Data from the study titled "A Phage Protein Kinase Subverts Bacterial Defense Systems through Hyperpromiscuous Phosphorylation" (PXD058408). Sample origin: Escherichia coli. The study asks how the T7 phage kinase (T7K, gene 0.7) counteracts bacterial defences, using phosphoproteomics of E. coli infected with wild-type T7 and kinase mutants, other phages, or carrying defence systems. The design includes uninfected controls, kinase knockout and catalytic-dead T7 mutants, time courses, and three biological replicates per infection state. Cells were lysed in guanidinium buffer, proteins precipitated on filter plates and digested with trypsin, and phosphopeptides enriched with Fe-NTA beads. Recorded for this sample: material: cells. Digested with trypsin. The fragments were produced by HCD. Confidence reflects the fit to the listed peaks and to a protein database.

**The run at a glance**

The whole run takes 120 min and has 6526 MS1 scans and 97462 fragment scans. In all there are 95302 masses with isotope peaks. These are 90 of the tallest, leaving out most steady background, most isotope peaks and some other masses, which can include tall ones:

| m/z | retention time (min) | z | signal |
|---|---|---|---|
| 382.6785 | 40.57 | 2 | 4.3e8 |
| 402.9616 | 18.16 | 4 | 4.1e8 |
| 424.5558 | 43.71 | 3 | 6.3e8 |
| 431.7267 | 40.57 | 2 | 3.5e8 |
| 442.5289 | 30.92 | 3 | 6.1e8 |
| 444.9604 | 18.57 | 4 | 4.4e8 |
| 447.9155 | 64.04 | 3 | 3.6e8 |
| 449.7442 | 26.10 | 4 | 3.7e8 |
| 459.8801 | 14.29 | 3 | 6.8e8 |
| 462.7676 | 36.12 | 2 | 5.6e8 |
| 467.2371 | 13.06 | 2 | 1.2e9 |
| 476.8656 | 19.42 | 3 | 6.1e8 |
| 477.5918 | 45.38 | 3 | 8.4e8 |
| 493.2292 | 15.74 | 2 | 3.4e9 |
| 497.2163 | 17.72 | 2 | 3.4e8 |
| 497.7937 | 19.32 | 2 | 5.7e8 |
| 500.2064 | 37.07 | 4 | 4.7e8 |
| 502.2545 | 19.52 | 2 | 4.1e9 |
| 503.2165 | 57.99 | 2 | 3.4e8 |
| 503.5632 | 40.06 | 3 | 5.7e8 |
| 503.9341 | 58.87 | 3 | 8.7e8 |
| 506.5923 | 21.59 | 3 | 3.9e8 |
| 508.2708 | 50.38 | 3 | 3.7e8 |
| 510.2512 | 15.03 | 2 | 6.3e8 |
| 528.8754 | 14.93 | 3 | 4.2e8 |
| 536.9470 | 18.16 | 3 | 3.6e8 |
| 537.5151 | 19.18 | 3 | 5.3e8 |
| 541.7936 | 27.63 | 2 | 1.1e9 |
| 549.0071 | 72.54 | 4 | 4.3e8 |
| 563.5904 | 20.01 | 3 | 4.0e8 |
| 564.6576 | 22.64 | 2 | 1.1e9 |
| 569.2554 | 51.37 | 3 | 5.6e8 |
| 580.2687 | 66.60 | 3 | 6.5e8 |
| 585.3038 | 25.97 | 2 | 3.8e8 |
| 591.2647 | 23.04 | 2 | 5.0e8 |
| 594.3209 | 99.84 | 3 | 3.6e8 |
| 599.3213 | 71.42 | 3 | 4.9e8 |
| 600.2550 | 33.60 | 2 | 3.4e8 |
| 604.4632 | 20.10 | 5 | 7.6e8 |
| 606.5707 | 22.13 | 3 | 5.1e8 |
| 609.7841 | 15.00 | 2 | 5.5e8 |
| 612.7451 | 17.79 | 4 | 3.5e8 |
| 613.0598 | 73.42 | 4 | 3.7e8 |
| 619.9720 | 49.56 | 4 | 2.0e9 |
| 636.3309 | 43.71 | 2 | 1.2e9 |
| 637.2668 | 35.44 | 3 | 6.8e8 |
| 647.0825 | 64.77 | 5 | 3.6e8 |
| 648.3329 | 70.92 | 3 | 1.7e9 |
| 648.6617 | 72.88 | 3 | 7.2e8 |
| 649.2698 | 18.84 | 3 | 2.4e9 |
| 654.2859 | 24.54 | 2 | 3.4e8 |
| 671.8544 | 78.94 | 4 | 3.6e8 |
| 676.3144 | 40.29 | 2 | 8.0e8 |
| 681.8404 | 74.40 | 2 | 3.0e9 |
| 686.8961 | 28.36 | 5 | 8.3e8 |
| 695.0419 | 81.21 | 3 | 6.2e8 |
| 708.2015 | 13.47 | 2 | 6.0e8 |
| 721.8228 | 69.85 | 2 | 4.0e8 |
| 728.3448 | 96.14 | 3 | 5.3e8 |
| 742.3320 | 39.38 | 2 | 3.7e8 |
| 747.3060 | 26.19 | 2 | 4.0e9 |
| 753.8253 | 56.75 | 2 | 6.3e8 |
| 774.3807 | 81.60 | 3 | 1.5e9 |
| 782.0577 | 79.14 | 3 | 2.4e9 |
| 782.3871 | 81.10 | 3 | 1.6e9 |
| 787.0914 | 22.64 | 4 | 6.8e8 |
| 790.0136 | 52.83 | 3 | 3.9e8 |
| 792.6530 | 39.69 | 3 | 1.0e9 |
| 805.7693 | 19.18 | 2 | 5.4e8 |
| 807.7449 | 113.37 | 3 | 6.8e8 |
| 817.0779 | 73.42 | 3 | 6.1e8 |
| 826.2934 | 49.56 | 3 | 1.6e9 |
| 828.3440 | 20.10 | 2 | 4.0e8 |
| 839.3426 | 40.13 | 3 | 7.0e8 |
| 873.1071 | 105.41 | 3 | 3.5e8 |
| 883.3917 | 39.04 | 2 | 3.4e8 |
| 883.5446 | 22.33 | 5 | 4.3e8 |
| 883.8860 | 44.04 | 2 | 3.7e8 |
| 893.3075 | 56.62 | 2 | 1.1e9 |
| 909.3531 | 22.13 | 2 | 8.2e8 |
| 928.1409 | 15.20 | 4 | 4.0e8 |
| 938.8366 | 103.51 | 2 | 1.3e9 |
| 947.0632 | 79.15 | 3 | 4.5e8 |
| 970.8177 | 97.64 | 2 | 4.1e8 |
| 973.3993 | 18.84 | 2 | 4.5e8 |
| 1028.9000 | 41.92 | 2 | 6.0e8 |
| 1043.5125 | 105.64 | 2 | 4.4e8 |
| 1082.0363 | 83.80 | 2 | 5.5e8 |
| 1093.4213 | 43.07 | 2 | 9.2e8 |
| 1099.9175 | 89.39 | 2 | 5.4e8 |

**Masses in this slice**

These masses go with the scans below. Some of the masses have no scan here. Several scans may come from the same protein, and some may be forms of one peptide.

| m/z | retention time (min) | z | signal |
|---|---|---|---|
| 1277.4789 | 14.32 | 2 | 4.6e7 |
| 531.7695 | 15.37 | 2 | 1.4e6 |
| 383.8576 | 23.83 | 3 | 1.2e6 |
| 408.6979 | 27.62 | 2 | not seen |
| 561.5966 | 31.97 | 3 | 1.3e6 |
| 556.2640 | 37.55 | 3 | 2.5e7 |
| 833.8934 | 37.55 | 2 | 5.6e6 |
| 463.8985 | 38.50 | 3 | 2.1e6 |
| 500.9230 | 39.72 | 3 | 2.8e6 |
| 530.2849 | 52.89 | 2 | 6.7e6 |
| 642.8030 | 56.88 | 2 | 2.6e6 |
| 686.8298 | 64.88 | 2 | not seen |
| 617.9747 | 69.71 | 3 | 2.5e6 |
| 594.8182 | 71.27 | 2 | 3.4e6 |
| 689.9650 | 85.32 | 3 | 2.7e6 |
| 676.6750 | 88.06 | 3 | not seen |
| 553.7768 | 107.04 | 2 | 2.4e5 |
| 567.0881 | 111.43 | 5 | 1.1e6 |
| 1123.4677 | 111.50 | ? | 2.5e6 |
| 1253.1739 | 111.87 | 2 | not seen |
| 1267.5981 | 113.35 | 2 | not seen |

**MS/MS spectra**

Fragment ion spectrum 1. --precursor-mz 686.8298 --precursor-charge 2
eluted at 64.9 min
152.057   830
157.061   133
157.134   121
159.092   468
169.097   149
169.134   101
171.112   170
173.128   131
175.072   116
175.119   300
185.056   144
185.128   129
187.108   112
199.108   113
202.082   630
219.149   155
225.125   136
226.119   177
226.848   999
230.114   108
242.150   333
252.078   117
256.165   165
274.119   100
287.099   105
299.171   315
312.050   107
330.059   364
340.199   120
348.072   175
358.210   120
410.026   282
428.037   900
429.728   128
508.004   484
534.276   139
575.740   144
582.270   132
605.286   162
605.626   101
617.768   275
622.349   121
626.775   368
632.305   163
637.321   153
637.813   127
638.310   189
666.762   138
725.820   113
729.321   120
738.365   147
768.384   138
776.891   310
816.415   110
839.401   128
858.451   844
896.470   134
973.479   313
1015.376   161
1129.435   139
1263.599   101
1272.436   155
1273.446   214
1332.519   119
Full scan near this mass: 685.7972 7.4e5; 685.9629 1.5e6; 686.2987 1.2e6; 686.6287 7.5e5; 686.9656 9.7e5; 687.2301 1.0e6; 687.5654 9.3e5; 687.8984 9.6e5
What each peak is: 175.119 y1, 202.082 a2, 287.099 b3, 429.728 y7++, 534.276 y4, 858.451 y7, 973.479 y8
Rank 1: NN[Deamidated]GIDPQVMVER
Confidence: low
Could also be: N[Deamidated]NGIDPQVMVER [very low]
Positional isomers that this scan does not fully resolve.

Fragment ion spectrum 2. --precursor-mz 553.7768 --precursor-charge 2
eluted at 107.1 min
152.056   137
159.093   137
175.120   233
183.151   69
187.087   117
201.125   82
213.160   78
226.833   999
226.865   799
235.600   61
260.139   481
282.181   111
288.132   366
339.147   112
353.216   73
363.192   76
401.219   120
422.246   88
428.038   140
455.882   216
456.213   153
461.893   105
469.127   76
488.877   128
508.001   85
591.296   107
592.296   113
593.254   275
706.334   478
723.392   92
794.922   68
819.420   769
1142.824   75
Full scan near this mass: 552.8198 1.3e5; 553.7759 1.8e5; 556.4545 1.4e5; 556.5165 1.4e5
What each peak is: 159.093 W immonium, 175.120 y1, 260.139 a2, 288.132 b2, 401.219 b3, 593.254 y4, 706.334 y5, 819.420 y6
Rank 1: TWLLWCER
Confidence: high
Could also be: none found

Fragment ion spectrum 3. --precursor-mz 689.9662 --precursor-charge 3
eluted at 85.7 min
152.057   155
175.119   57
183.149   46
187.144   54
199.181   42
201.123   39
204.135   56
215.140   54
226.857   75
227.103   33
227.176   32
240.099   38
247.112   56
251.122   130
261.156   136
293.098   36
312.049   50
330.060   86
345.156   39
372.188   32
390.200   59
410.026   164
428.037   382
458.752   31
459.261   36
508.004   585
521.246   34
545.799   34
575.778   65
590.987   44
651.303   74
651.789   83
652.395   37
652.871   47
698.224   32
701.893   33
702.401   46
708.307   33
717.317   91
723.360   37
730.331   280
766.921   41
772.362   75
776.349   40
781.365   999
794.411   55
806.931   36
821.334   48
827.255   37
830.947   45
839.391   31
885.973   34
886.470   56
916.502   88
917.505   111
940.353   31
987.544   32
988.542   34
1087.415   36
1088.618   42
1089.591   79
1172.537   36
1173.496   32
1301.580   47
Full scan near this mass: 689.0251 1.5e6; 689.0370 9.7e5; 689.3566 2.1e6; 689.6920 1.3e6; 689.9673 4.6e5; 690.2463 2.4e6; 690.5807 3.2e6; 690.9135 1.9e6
What each peak is: 175.119 y1, 708.307 b7-H2O, 827.255 y4, 839.391 b8, 940.353 y5, 1087.415 y6
Rank 1: AAENNPELAAFIDEC[Glutathione]R
Confidence: low
Could also be: none found

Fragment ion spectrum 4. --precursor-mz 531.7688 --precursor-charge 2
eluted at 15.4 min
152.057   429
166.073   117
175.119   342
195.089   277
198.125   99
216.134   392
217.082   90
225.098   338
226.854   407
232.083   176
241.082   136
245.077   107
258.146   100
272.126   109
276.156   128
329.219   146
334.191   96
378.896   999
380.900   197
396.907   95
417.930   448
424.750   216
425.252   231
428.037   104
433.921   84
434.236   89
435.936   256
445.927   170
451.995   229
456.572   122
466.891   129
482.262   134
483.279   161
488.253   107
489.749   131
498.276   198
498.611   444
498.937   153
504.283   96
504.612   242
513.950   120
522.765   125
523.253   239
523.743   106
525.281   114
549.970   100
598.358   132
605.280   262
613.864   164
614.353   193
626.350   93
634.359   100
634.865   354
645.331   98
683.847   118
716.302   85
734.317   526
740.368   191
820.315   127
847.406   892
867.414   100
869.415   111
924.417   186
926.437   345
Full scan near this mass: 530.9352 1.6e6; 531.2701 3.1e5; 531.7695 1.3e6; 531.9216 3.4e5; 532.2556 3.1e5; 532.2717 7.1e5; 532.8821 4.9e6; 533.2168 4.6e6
What each peak is: 198.125 b2-H2O, 216.134 b2, 258.146 y2-H2O, 276.156 y2, 329.219 b3, 488.253 y8++, 522.765 p-H2O++, 523.253 p-NH3++, 605.280 y5, 716.302 y6-H2O, 734.317 y6, 847.406 y7
Rank 1: SKIEAEEEK
Confidence: high
Could also be: none found

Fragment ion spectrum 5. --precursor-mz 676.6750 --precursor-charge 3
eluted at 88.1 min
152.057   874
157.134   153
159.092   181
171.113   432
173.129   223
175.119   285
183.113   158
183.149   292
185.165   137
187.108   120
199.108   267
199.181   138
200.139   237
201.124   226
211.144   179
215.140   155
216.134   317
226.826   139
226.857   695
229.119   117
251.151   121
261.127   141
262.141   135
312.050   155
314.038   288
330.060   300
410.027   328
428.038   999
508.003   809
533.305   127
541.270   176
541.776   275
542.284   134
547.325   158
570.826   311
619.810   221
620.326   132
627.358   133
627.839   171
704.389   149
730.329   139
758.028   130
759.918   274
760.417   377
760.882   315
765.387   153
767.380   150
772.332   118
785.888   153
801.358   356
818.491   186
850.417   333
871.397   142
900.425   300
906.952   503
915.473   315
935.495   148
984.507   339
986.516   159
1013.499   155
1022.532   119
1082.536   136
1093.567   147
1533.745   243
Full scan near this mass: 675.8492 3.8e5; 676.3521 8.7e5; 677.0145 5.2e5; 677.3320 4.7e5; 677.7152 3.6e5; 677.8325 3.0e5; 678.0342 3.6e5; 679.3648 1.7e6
What each peak is: 199.108 b2-NH3, 216.134 b2, 262.141 y2, 785.888 y13++, 850.417 y14++, 906.952 y15++, 984.507 y8
Rank 1: SKIEAEEEKFDFSILDK
Confidence: fairly high
Could also be: none found

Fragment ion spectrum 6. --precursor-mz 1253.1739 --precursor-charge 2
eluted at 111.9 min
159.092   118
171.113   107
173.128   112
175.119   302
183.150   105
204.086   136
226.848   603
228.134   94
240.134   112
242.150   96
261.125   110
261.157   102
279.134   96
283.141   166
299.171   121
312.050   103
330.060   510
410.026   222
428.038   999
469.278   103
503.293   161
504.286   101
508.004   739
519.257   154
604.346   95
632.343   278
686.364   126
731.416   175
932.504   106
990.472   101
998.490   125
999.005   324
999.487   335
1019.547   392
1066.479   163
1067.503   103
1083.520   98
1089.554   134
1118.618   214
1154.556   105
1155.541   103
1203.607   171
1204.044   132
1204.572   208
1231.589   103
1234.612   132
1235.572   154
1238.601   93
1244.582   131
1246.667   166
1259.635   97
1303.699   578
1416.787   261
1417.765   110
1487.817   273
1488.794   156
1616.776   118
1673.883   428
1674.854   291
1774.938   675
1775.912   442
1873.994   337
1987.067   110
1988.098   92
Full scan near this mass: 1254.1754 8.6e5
What each peak is: 175.119 y1, 242.150 internal-ALG, 299.171 internal-VQA, 503.293 y4, 519.257 b5, 604.346 a6, 632.343 b6, 731.416 b7, 932.504 y8, 1019.547 y9, 1089.554 b11, 1118.618 y10, 1246.667 y11, 1303.699 y12, 1416.787 y13, 1487.817 y14, 1673.883 y16, 1774.938 y17, 1873.994 y18, 1987.067 y19
Rank 1: YGVQALVTGEALGQVSSQTLTNLR
Confidence: high
Could also be: none found

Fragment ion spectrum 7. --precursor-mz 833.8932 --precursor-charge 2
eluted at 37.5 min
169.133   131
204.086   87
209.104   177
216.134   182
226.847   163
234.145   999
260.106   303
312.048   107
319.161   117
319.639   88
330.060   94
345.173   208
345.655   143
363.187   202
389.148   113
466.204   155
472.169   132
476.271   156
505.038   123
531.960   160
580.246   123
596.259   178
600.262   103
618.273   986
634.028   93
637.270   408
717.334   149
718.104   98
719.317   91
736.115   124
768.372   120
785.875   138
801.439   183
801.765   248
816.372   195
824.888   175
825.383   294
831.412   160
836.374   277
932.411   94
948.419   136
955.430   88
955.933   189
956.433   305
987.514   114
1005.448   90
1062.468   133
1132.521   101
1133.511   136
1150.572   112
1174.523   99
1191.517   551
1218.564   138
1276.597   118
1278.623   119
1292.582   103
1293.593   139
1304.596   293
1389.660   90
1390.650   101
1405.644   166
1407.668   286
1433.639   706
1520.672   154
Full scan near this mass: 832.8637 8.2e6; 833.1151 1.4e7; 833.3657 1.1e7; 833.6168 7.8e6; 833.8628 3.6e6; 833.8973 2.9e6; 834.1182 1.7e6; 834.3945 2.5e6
What each peak is: 216.134 y2-H2O, 234.145 y2, 260.106 b2, 345.173 y3-H2O, 363.187 y3, 389.148 b3, 476.271 y4, 596.259 b9++, 768.372 y12++, 824.888 p-H2O++, 825.383 p-NH3++, 831.412 y7, 836.374 b6, 987.514 y8, 1062.468 b8, 1150.572 y9, 1191.517 b9, 1276.597 a10, 1278.623 y10, 1304.596 b10, 1389.660 y11-H2O, 1390.650 y11-NH3, 1405.644 a11, 1407.668 y11, 1433.639 b11, 1520.672 b12
Rank 1: MQEQYRPEEIESK
Confidence: high
Could also be: none found

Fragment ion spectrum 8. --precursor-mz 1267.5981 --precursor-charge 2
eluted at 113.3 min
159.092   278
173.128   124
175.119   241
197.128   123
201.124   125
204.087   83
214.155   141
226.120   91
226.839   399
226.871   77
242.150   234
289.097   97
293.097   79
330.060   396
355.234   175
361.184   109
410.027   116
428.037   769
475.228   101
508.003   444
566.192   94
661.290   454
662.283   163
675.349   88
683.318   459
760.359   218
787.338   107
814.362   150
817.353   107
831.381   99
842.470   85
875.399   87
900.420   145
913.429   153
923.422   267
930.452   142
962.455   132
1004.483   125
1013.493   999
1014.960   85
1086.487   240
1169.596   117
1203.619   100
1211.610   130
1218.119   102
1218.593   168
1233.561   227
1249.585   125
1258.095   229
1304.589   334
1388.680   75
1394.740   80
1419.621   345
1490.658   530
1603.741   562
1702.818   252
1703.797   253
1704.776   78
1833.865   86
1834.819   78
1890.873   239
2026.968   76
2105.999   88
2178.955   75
What each peak is: 175.119 y1, 214.155 a2, 242.150 b2, 289.097 internal-C[Carbamidomethyl]Q, 355.234 b3, 361.184 y3, 475.228 y4, 661.290 y6, 683.318 b6-NH3, 760.359 y7, 814.362 b7-NH3, 831.381 b7, 913.429 b8-NH3, 923.422 y8, 930.452 b8, 1086.487 y9, 1233.561 y10, 1258.095 p-H2O++, 1304.589 y11, 1419.621 y12, 1490.658 y13, 1603.741 y14, 1702.818 y15, 1833.865 y16, 1890.873 y17, 2178.955 y19
Rank 1: QLLC[Carbamidomethyl]QGMVLADAFYYVGENGER as its M+1 isotope
Confidence: high
Could also be: none found

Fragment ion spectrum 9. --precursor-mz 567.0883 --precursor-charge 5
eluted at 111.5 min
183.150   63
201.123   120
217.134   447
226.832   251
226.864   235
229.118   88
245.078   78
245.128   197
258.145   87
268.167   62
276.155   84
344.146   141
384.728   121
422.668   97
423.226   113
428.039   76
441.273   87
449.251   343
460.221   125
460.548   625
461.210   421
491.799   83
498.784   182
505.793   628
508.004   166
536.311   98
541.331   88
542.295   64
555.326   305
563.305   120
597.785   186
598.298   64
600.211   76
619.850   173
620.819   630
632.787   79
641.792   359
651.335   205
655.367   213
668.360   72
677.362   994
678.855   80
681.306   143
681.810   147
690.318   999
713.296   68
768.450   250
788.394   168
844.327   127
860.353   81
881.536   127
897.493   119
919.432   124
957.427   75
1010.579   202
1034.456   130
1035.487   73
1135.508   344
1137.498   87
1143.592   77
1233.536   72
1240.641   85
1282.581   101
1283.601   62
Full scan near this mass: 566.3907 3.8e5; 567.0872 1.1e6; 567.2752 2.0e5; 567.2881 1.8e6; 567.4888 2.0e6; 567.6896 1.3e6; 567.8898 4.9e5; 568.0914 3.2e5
What each peak is: 183.150 a2, 201.123 internal-EV-CO, 217.134 internal-PF-CO, 229.118 internal-EV, 245.078 internal-ED, 245.128 internal-PF, 258.145 y2-H2O, 268.167 b3, 276.155 y2, 344.146 internal-VED, 384.728 b7++, 423.226 y3, 441.273 b8++, 460.221 y7++, 460.548 y11+++, 505.793 b9++, 536.311 y4, 555.326 b10++, 619.850 b11++, 632.787 y10-H2O++, 641.792 y10++, 651.335 y5, 655.367 b6, 668.360 b12-H2O++, 677.362 b12++, 681.306 y11-H2O++, 681.810 y11-NH3++, 690.318 y11++, 768.450 b7, 788.394 y6, 881.536 b8, 919.432 y7, 1010.579 b9, 1034.456 y8, 1135.508 y9, 1282.581 y10
Rank 1: IPGIHHILEVEDVPFTDMHDIFEK
Confidence: high
Could also be: none found

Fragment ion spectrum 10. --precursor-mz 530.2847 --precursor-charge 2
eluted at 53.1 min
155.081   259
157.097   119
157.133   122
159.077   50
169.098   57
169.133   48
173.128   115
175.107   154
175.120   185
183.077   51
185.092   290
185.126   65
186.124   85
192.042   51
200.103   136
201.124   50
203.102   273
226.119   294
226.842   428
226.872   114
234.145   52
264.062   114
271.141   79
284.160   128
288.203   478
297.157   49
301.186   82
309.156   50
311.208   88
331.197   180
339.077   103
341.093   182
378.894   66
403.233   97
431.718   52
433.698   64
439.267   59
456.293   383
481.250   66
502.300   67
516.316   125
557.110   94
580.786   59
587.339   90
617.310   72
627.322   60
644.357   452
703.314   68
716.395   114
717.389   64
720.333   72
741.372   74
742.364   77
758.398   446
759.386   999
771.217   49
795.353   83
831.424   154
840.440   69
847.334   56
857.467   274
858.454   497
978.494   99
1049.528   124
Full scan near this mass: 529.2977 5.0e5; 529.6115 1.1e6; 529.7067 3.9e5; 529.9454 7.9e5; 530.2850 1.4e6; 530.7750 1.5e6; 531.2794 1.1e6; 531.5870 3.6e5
What each peak is: 175.107 a2, 175.120 y1, 185.092 b2-H2O, 203.102 b2, 271.141 internal-VNG, 284.160 b3-H2O, 288.203 y2, 439.267 y4-NH3, 456.293 y4, 587.339 y5, 627.322 y6-NH3, 644.357 y6, 741.372 y7-NH3, 758.398 y7, 840.440 y8-NH3, 857.467 y8
Rank 1: TTVNGMPALR
Confidence: high
Could also be: none found
Probable second peptide in the scan: GPAIAQAFDAEGKPSK, 3+, precursor 529.61. Ions: 155.081 b2, 226.119 b3, 234.145 y2, 331.197 y3, 516.316 y5, 716.395 y7, 831.424 y8, 978.494 y9, 1049.528 y10

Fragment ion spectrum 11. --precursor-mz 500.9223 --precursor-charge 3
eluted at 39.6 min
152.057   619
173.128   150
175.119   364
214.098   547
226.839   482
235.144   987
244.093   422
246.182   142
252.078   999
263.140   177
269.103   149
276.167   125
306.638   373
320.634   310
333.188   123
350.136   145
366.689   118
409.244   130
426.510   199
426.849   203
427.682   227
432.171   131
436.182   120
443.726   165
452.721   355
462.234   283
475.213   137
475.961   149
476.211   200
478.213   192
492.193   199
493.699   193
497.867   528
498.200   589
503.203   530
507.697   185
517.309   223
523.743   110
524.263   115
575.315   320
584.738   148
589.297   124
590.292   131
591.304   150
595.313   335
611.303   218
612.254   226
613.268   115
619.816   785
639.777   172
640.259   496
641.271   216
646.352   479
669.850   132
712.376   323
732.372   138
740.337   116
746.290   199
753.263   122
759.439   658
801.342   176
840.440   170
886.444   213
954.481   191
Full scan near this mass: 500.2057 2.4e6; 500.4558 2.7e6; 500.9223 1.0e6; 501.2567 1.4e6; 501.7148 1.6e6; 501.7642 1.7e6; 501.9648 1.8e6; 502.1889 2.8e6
What each peak is: 175.119 y1, 235.144 a2, 263.140 b2, 333.188 y3, 462.234 y4, 575.315 y5, 591.304 y11++, 611.303 y12-NH3++, 619.816 y12++, 712.376 y6, 840.440 y7, 954.481 y8
Rank 1: YVGGGLNQHIESAR
Confidence: high
Could also be: none found

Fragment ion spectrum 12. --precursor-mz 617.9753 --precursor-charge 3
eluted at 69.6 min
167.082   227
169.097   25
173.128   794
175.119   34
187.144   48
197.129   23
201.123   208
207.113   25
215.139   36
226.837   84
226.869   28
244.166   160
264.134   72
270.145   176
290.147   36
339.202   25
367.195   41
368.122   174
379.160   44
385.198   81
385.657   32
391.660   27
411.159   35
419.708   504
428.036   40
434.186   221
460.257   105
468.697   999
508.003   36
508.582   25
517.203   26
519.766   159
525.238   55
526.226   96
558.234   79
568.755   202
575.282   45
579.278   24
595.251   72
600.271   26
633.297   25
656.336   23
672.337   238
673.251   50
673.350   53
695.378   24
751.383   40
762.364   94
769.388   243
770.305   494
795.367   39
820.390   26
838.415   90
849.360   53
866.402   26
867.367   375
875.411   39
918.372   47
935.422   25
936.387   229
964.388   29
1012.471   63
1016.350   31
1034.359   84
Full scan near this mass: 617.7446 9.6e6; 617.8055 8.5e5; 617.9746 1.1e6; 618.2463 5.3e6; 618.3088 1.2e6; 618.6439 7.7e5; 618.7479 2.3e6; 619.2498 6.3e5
What each peak is: 175.119 y1, 187.144 a2, 197.129 b2-H2O, 215.139 b2, 290.147 y2, 508.582 y13+++, 656.336 y11++, 762.364 y13++, 875.411 y7, 1012.471 y8
Rank 1: LTNPDVTVHLEVEDDR
Confidence: fairly high
Could also be: none found

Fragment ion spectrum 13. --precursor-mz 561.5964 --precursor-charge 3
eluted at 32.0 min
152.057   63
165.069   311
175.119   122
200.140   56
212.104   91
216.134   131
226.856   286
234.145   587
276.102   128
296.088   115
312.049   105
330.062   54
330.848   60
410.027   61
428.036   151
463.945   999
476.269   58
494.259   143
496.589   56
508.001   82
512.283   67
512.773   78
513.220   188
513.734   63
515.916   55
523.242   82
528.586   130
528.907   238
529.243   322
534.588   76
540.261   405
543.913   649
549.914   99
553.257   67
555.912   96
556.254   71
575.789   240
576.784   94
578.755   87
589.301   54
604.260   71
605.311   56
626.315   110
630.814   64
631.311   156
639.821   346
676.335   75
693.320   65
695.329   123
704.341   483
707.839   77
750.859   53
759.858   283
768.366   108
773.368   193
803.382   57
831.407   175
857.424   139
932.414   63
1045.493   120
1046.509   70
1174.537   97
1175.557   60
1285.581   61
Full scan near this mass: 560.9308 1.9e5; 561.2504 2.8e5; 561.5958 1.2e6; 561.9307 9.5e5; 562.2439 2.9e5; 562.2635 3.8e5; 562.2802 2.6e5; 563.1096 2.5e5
Against scan 7, this peptide measures about 16.00 Da heavier. Recurring here: that scan's y2, y4, y7 and y12++. Shifted by that mass, divided by the ion's charge: scan 7's b2 to 276.102, b9++ to 604.260.
What each peak is: 212.104 b2-CH4SO, 216.134 y2-H2O, 234.145 y2, 276.102 b2, 476.269 y4, 494.259 y8++, 540.261 p-CH4SO+++, 555.912 p-NH3+++, 575.789 y9++, 604.260 b9++, 605.311 y5, 630.814 y10-H2O++, 631.311 y10-NH3++, 639.821 y10++, 695.329 y11-H2O++, 704.341 y11++, 759.858 y12-NH3++, 768.366 y12++, 831.407 y7
Rank 1: M[Oxidation]QEQYRPEEIESK
Confidence: high
Could also be: none found

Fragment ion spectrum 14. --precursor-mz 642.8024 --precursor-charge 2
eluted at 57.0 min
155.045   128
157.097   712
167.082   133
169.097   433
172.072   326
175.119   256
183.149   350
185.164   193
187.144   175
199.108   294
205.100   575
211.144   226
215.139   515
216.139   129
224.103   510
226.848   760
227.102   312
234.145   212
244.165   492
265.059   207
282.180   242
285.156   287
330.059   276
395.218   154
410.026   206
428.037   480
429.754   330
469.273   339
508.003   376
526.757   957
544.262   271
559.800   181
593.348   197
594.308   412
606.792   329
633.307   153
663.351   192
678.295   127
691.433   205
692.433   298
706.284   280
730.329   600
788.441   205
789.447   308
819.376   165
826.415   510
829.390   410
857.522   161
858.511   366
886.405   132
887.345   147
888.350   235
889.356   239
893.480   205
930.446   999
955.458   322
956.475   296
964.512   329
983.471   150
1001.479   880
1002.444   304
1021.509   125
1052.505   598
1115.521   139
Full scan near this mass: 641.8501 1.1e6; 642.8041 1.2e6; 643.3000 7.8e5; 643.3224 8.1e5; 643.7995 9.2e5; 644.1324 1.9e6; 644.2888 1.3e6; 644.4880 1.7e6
What each peak is: 205.100 a2, 234.145 y2, 526.757 y9++, 663.351 y6, 826.415 y7, 955.458 y8, 1052.505 y9
Rank 1: TMPEYC[Carbamidomethyl]GVISK
Confidence: high
Could also be: none found

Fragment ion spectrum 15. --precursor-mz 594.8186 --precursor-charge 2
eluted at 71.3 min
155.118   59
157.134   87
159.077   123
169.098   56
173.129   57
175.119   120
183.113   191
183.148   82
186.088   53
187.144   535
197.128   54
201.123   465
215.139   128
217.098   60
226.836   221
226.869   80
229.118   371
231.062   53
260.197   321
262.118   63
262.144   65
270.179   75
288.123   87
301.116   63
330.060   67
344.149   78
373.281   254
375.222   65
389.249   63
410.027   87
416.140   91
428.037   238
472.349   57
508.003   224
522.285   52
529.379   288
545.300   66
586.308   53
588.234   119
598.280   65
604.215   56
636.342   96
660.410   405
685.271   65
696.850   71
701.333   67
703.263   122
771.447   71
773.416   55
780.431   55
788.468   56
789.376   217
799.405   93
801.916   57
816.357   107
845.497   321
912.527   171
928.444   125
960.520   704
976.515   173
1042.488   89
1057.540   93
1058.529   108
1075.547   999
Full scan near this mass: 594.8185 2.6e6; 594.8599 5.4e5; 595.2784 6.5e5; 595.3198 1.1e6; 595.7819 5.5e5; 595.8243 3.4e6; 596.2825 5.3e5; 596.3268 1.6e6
What each peak is: 186.088 internal-GQ, 201.123 a2, 229.118 b2, 231.062 internal-DD, 260.197 y2, 270.179 internal-GVI, 301.116 internal-DGQ, 344.149 b3, 373.281 y3, 416.140 internal-DDGQ, 472.349 y4, 586.308 p-NH3++, 660.410 y6, 771.447 y7-NH3, 788.468 y7, 816.357 b8, 845.497 y8, 960.520 y9, 1057.540 y10-H2O, 1058.529 y10-NH3, 1075.547 y10
Rank 1: IDDGQMGVILK
Confidence: high
Could also be: none found

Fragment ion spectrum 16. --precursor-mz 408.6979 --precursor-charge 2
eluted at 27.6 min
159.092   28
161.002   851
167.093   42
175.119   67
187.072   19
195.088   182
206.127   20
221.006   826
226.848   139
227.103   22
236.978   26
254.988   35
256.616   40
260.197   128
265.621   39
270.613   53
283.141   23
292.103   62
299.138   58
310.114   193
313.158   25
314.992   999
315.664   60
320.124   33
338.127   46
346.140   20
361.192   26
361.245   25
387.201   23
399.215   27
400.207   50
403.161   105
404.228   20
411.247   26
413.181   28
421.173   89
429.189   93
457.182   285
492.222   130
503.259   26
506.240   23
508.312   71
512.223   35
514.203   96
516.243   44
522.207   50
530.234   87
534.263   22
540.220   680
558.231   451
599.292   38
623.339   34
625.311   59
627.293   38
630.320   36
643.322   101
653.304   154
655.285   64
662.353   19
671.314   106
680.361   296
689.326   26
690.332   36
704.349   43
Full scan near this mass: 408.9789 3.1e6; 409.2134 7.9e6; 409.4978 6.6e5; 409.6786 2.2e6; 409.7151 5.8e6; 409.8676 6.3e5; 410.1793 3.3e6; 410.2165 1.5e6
What each peak is: 159.092 W immonium, 187.072 b2, 315.664 y5++, 387.201 y3-NH3, 404.228 y3, 516.243 y4-NH3, 630.320 y5
Rank 1: ADPEWAK
Confidence: medium
Could also be: none found
Probable second peptide in the scan: HGDFTIK, 2+, precursor 409.21. Ions: 195.088 b2, 260.197 y2, 310.114 b3, 361.245 y3, 457.182 b4, 508.312 y4, 558.231 b5, 623.339 y5, 671.314 b6, 680.361 y6

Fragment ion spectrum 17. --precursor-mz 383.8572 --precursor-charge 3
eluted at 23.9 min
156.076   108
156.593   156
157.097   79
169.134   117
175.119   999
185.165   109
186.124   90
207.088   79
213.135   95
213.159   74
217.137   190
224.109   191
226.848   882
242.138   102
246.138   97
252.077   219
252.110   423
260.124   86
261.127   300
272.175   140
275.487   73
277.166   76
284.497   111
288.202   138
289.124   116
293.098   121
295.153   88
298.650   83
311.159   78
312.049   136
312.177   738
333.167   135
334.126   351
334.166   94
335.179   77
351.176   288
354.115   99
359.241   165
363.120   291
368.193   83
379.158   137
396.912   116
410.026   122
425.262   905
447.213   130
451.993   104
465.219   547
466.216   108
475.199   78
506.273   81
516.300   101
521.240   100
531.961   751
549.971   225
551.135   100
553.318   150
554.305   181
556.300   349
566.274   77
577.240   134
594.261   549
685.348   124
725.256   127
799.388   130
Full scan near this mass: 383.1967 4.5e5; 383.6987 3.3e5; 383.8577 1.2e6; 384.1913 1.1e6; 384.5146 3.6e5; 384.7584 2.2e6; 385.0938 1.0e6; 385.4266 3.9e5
What each peak is: 156.593 y2++, 175.119 y1, 213.135 y3++, 224.109 b4-H2O++, 252.110 b2, 289.124 b5-NH3++, 295.153 y2-NH3, 312.177 y2, 333.167 b3-H2O, 334.166 y5-H2O++, 351.176 b3, 425.262 y3, 447.213 b4-H2O, 465.219 b4, 556.300 y4, 577.240 b5-NH3, 594.261 b5, 685.348 y5, 799.388 y6
Rank 1: HNVNEMIHR
Confidence: high
Could also be: none found

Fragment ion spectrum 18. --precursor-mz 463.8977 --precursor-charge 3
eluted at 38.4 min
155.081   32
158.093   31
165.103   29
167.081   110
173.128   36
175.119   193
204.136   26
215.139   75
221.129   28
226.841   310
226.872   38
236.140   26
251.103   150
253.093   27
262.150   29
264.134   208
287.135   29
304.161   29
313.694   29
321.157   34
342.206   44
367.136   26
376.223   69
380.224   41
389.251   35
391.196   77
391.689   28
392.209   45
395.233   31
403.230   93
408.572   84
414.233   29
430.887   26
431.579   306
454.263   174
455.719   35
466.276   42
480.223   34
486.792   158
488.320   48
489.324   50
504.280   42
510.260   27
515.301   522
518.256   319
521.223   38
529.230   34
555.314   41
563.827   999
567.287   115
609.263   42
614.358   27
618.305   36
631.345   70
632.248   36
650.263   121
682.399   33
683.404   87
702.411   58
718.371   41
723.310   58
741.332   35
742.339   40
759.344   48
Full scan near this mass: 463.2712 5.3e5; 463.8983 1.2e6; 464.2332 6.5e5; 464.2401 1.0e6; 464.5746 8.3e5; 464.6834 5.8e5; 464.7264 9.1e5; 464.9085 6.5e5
What each peak is: 158.093 y1-NH3, 175.119 y1, 287.135 y2-NH3, 304.161 y2, 403.230 y3, 518.256 y4, 631.345 y5, 718.371 y6, 741.332 b7-H2O, 759.344 b7
Rank 1: GKHDFSSIDVER
Confidence: high
Could also be: none found

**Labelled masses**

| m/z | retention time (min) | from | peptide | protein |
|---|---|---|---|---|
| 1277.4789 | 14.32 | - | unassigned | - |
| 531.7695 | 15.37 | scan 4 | SKIEAEEEK | thiI |
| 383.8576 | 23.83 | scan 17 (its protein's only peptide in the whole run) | HNVNEMIHR | fetA (rests on one peptide) |
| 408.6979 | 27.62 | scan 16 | ADPEWAK (uncertain) | leuS, if the peptide is right |
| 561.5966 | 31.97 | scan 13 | M[Oxidation]QEQYRPEEIESK | leuS |
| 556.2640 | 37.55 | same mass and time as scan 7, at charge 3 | MQEQYRPEEIESK | leuS |
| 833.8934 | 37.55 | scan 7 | MQEQYRPEEIESK | leuS |
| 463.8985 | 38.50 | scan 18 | GKHDFSSIDVER | thiI |
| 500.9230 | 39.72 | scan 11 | YVGGGLNQHIESAR | thiI |
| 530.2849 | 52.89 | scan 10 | TTVNGMPALR | leuS |
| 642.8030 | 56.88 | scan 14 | TMPEYC[Carbamidomethyl]GVISK | thiI |
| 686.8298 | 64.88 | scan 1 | NN[Deamidated]GIDPQVMVER (uncertain) | leuS, if the peptide is right |
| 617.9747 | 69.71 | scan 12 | LTNPDVTVHLEVEDDR | thiI |
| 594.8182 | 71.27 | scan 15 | IDDGQMGVILK | thiI |
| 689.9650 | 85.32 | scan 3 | AAENNPELAAFIDEC[Glutathione]R (only a guess) | leuS, if the peptide is right |
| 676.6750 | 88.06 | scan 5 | SKIEAEEEKFDFSILDK | thiI |
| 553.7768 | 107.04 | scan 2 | TWLLWCER | thiI |
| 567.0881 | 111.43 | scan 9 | IPGIHHILEVEDVPFTDMHDIFEK | thiI |
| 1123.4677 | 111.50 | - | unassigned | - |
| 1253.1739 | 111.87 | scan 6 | YGVQALVTGEALGQVSSQTLTNLR | thiI |
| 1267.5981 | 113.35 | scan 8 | QLLC[Carbamidomethyl]QGMVLADAFYYVGENGER as its M+1 isotope | leuS |

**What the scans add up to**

- Scans 2, 4, 5, 6, 9, 11, 12, 14, 15 and 18: 10 peptides of tRNA sulfurtransferase (thiI, P77718). These scans cover residues 70-93, 115-140, 143-158, 255-265, 279-302, 339-349, 358-374 and 451-458 of its 482 residues.
- Scans 7, 8, 10 and 13: 3 peptides of Leucine--tRNA ligase (leuS, P07813). These scans cover residues 1-13, 476-485 and 562-583 of its 860 residues. Scans 1, 3 and 16 may belong here too.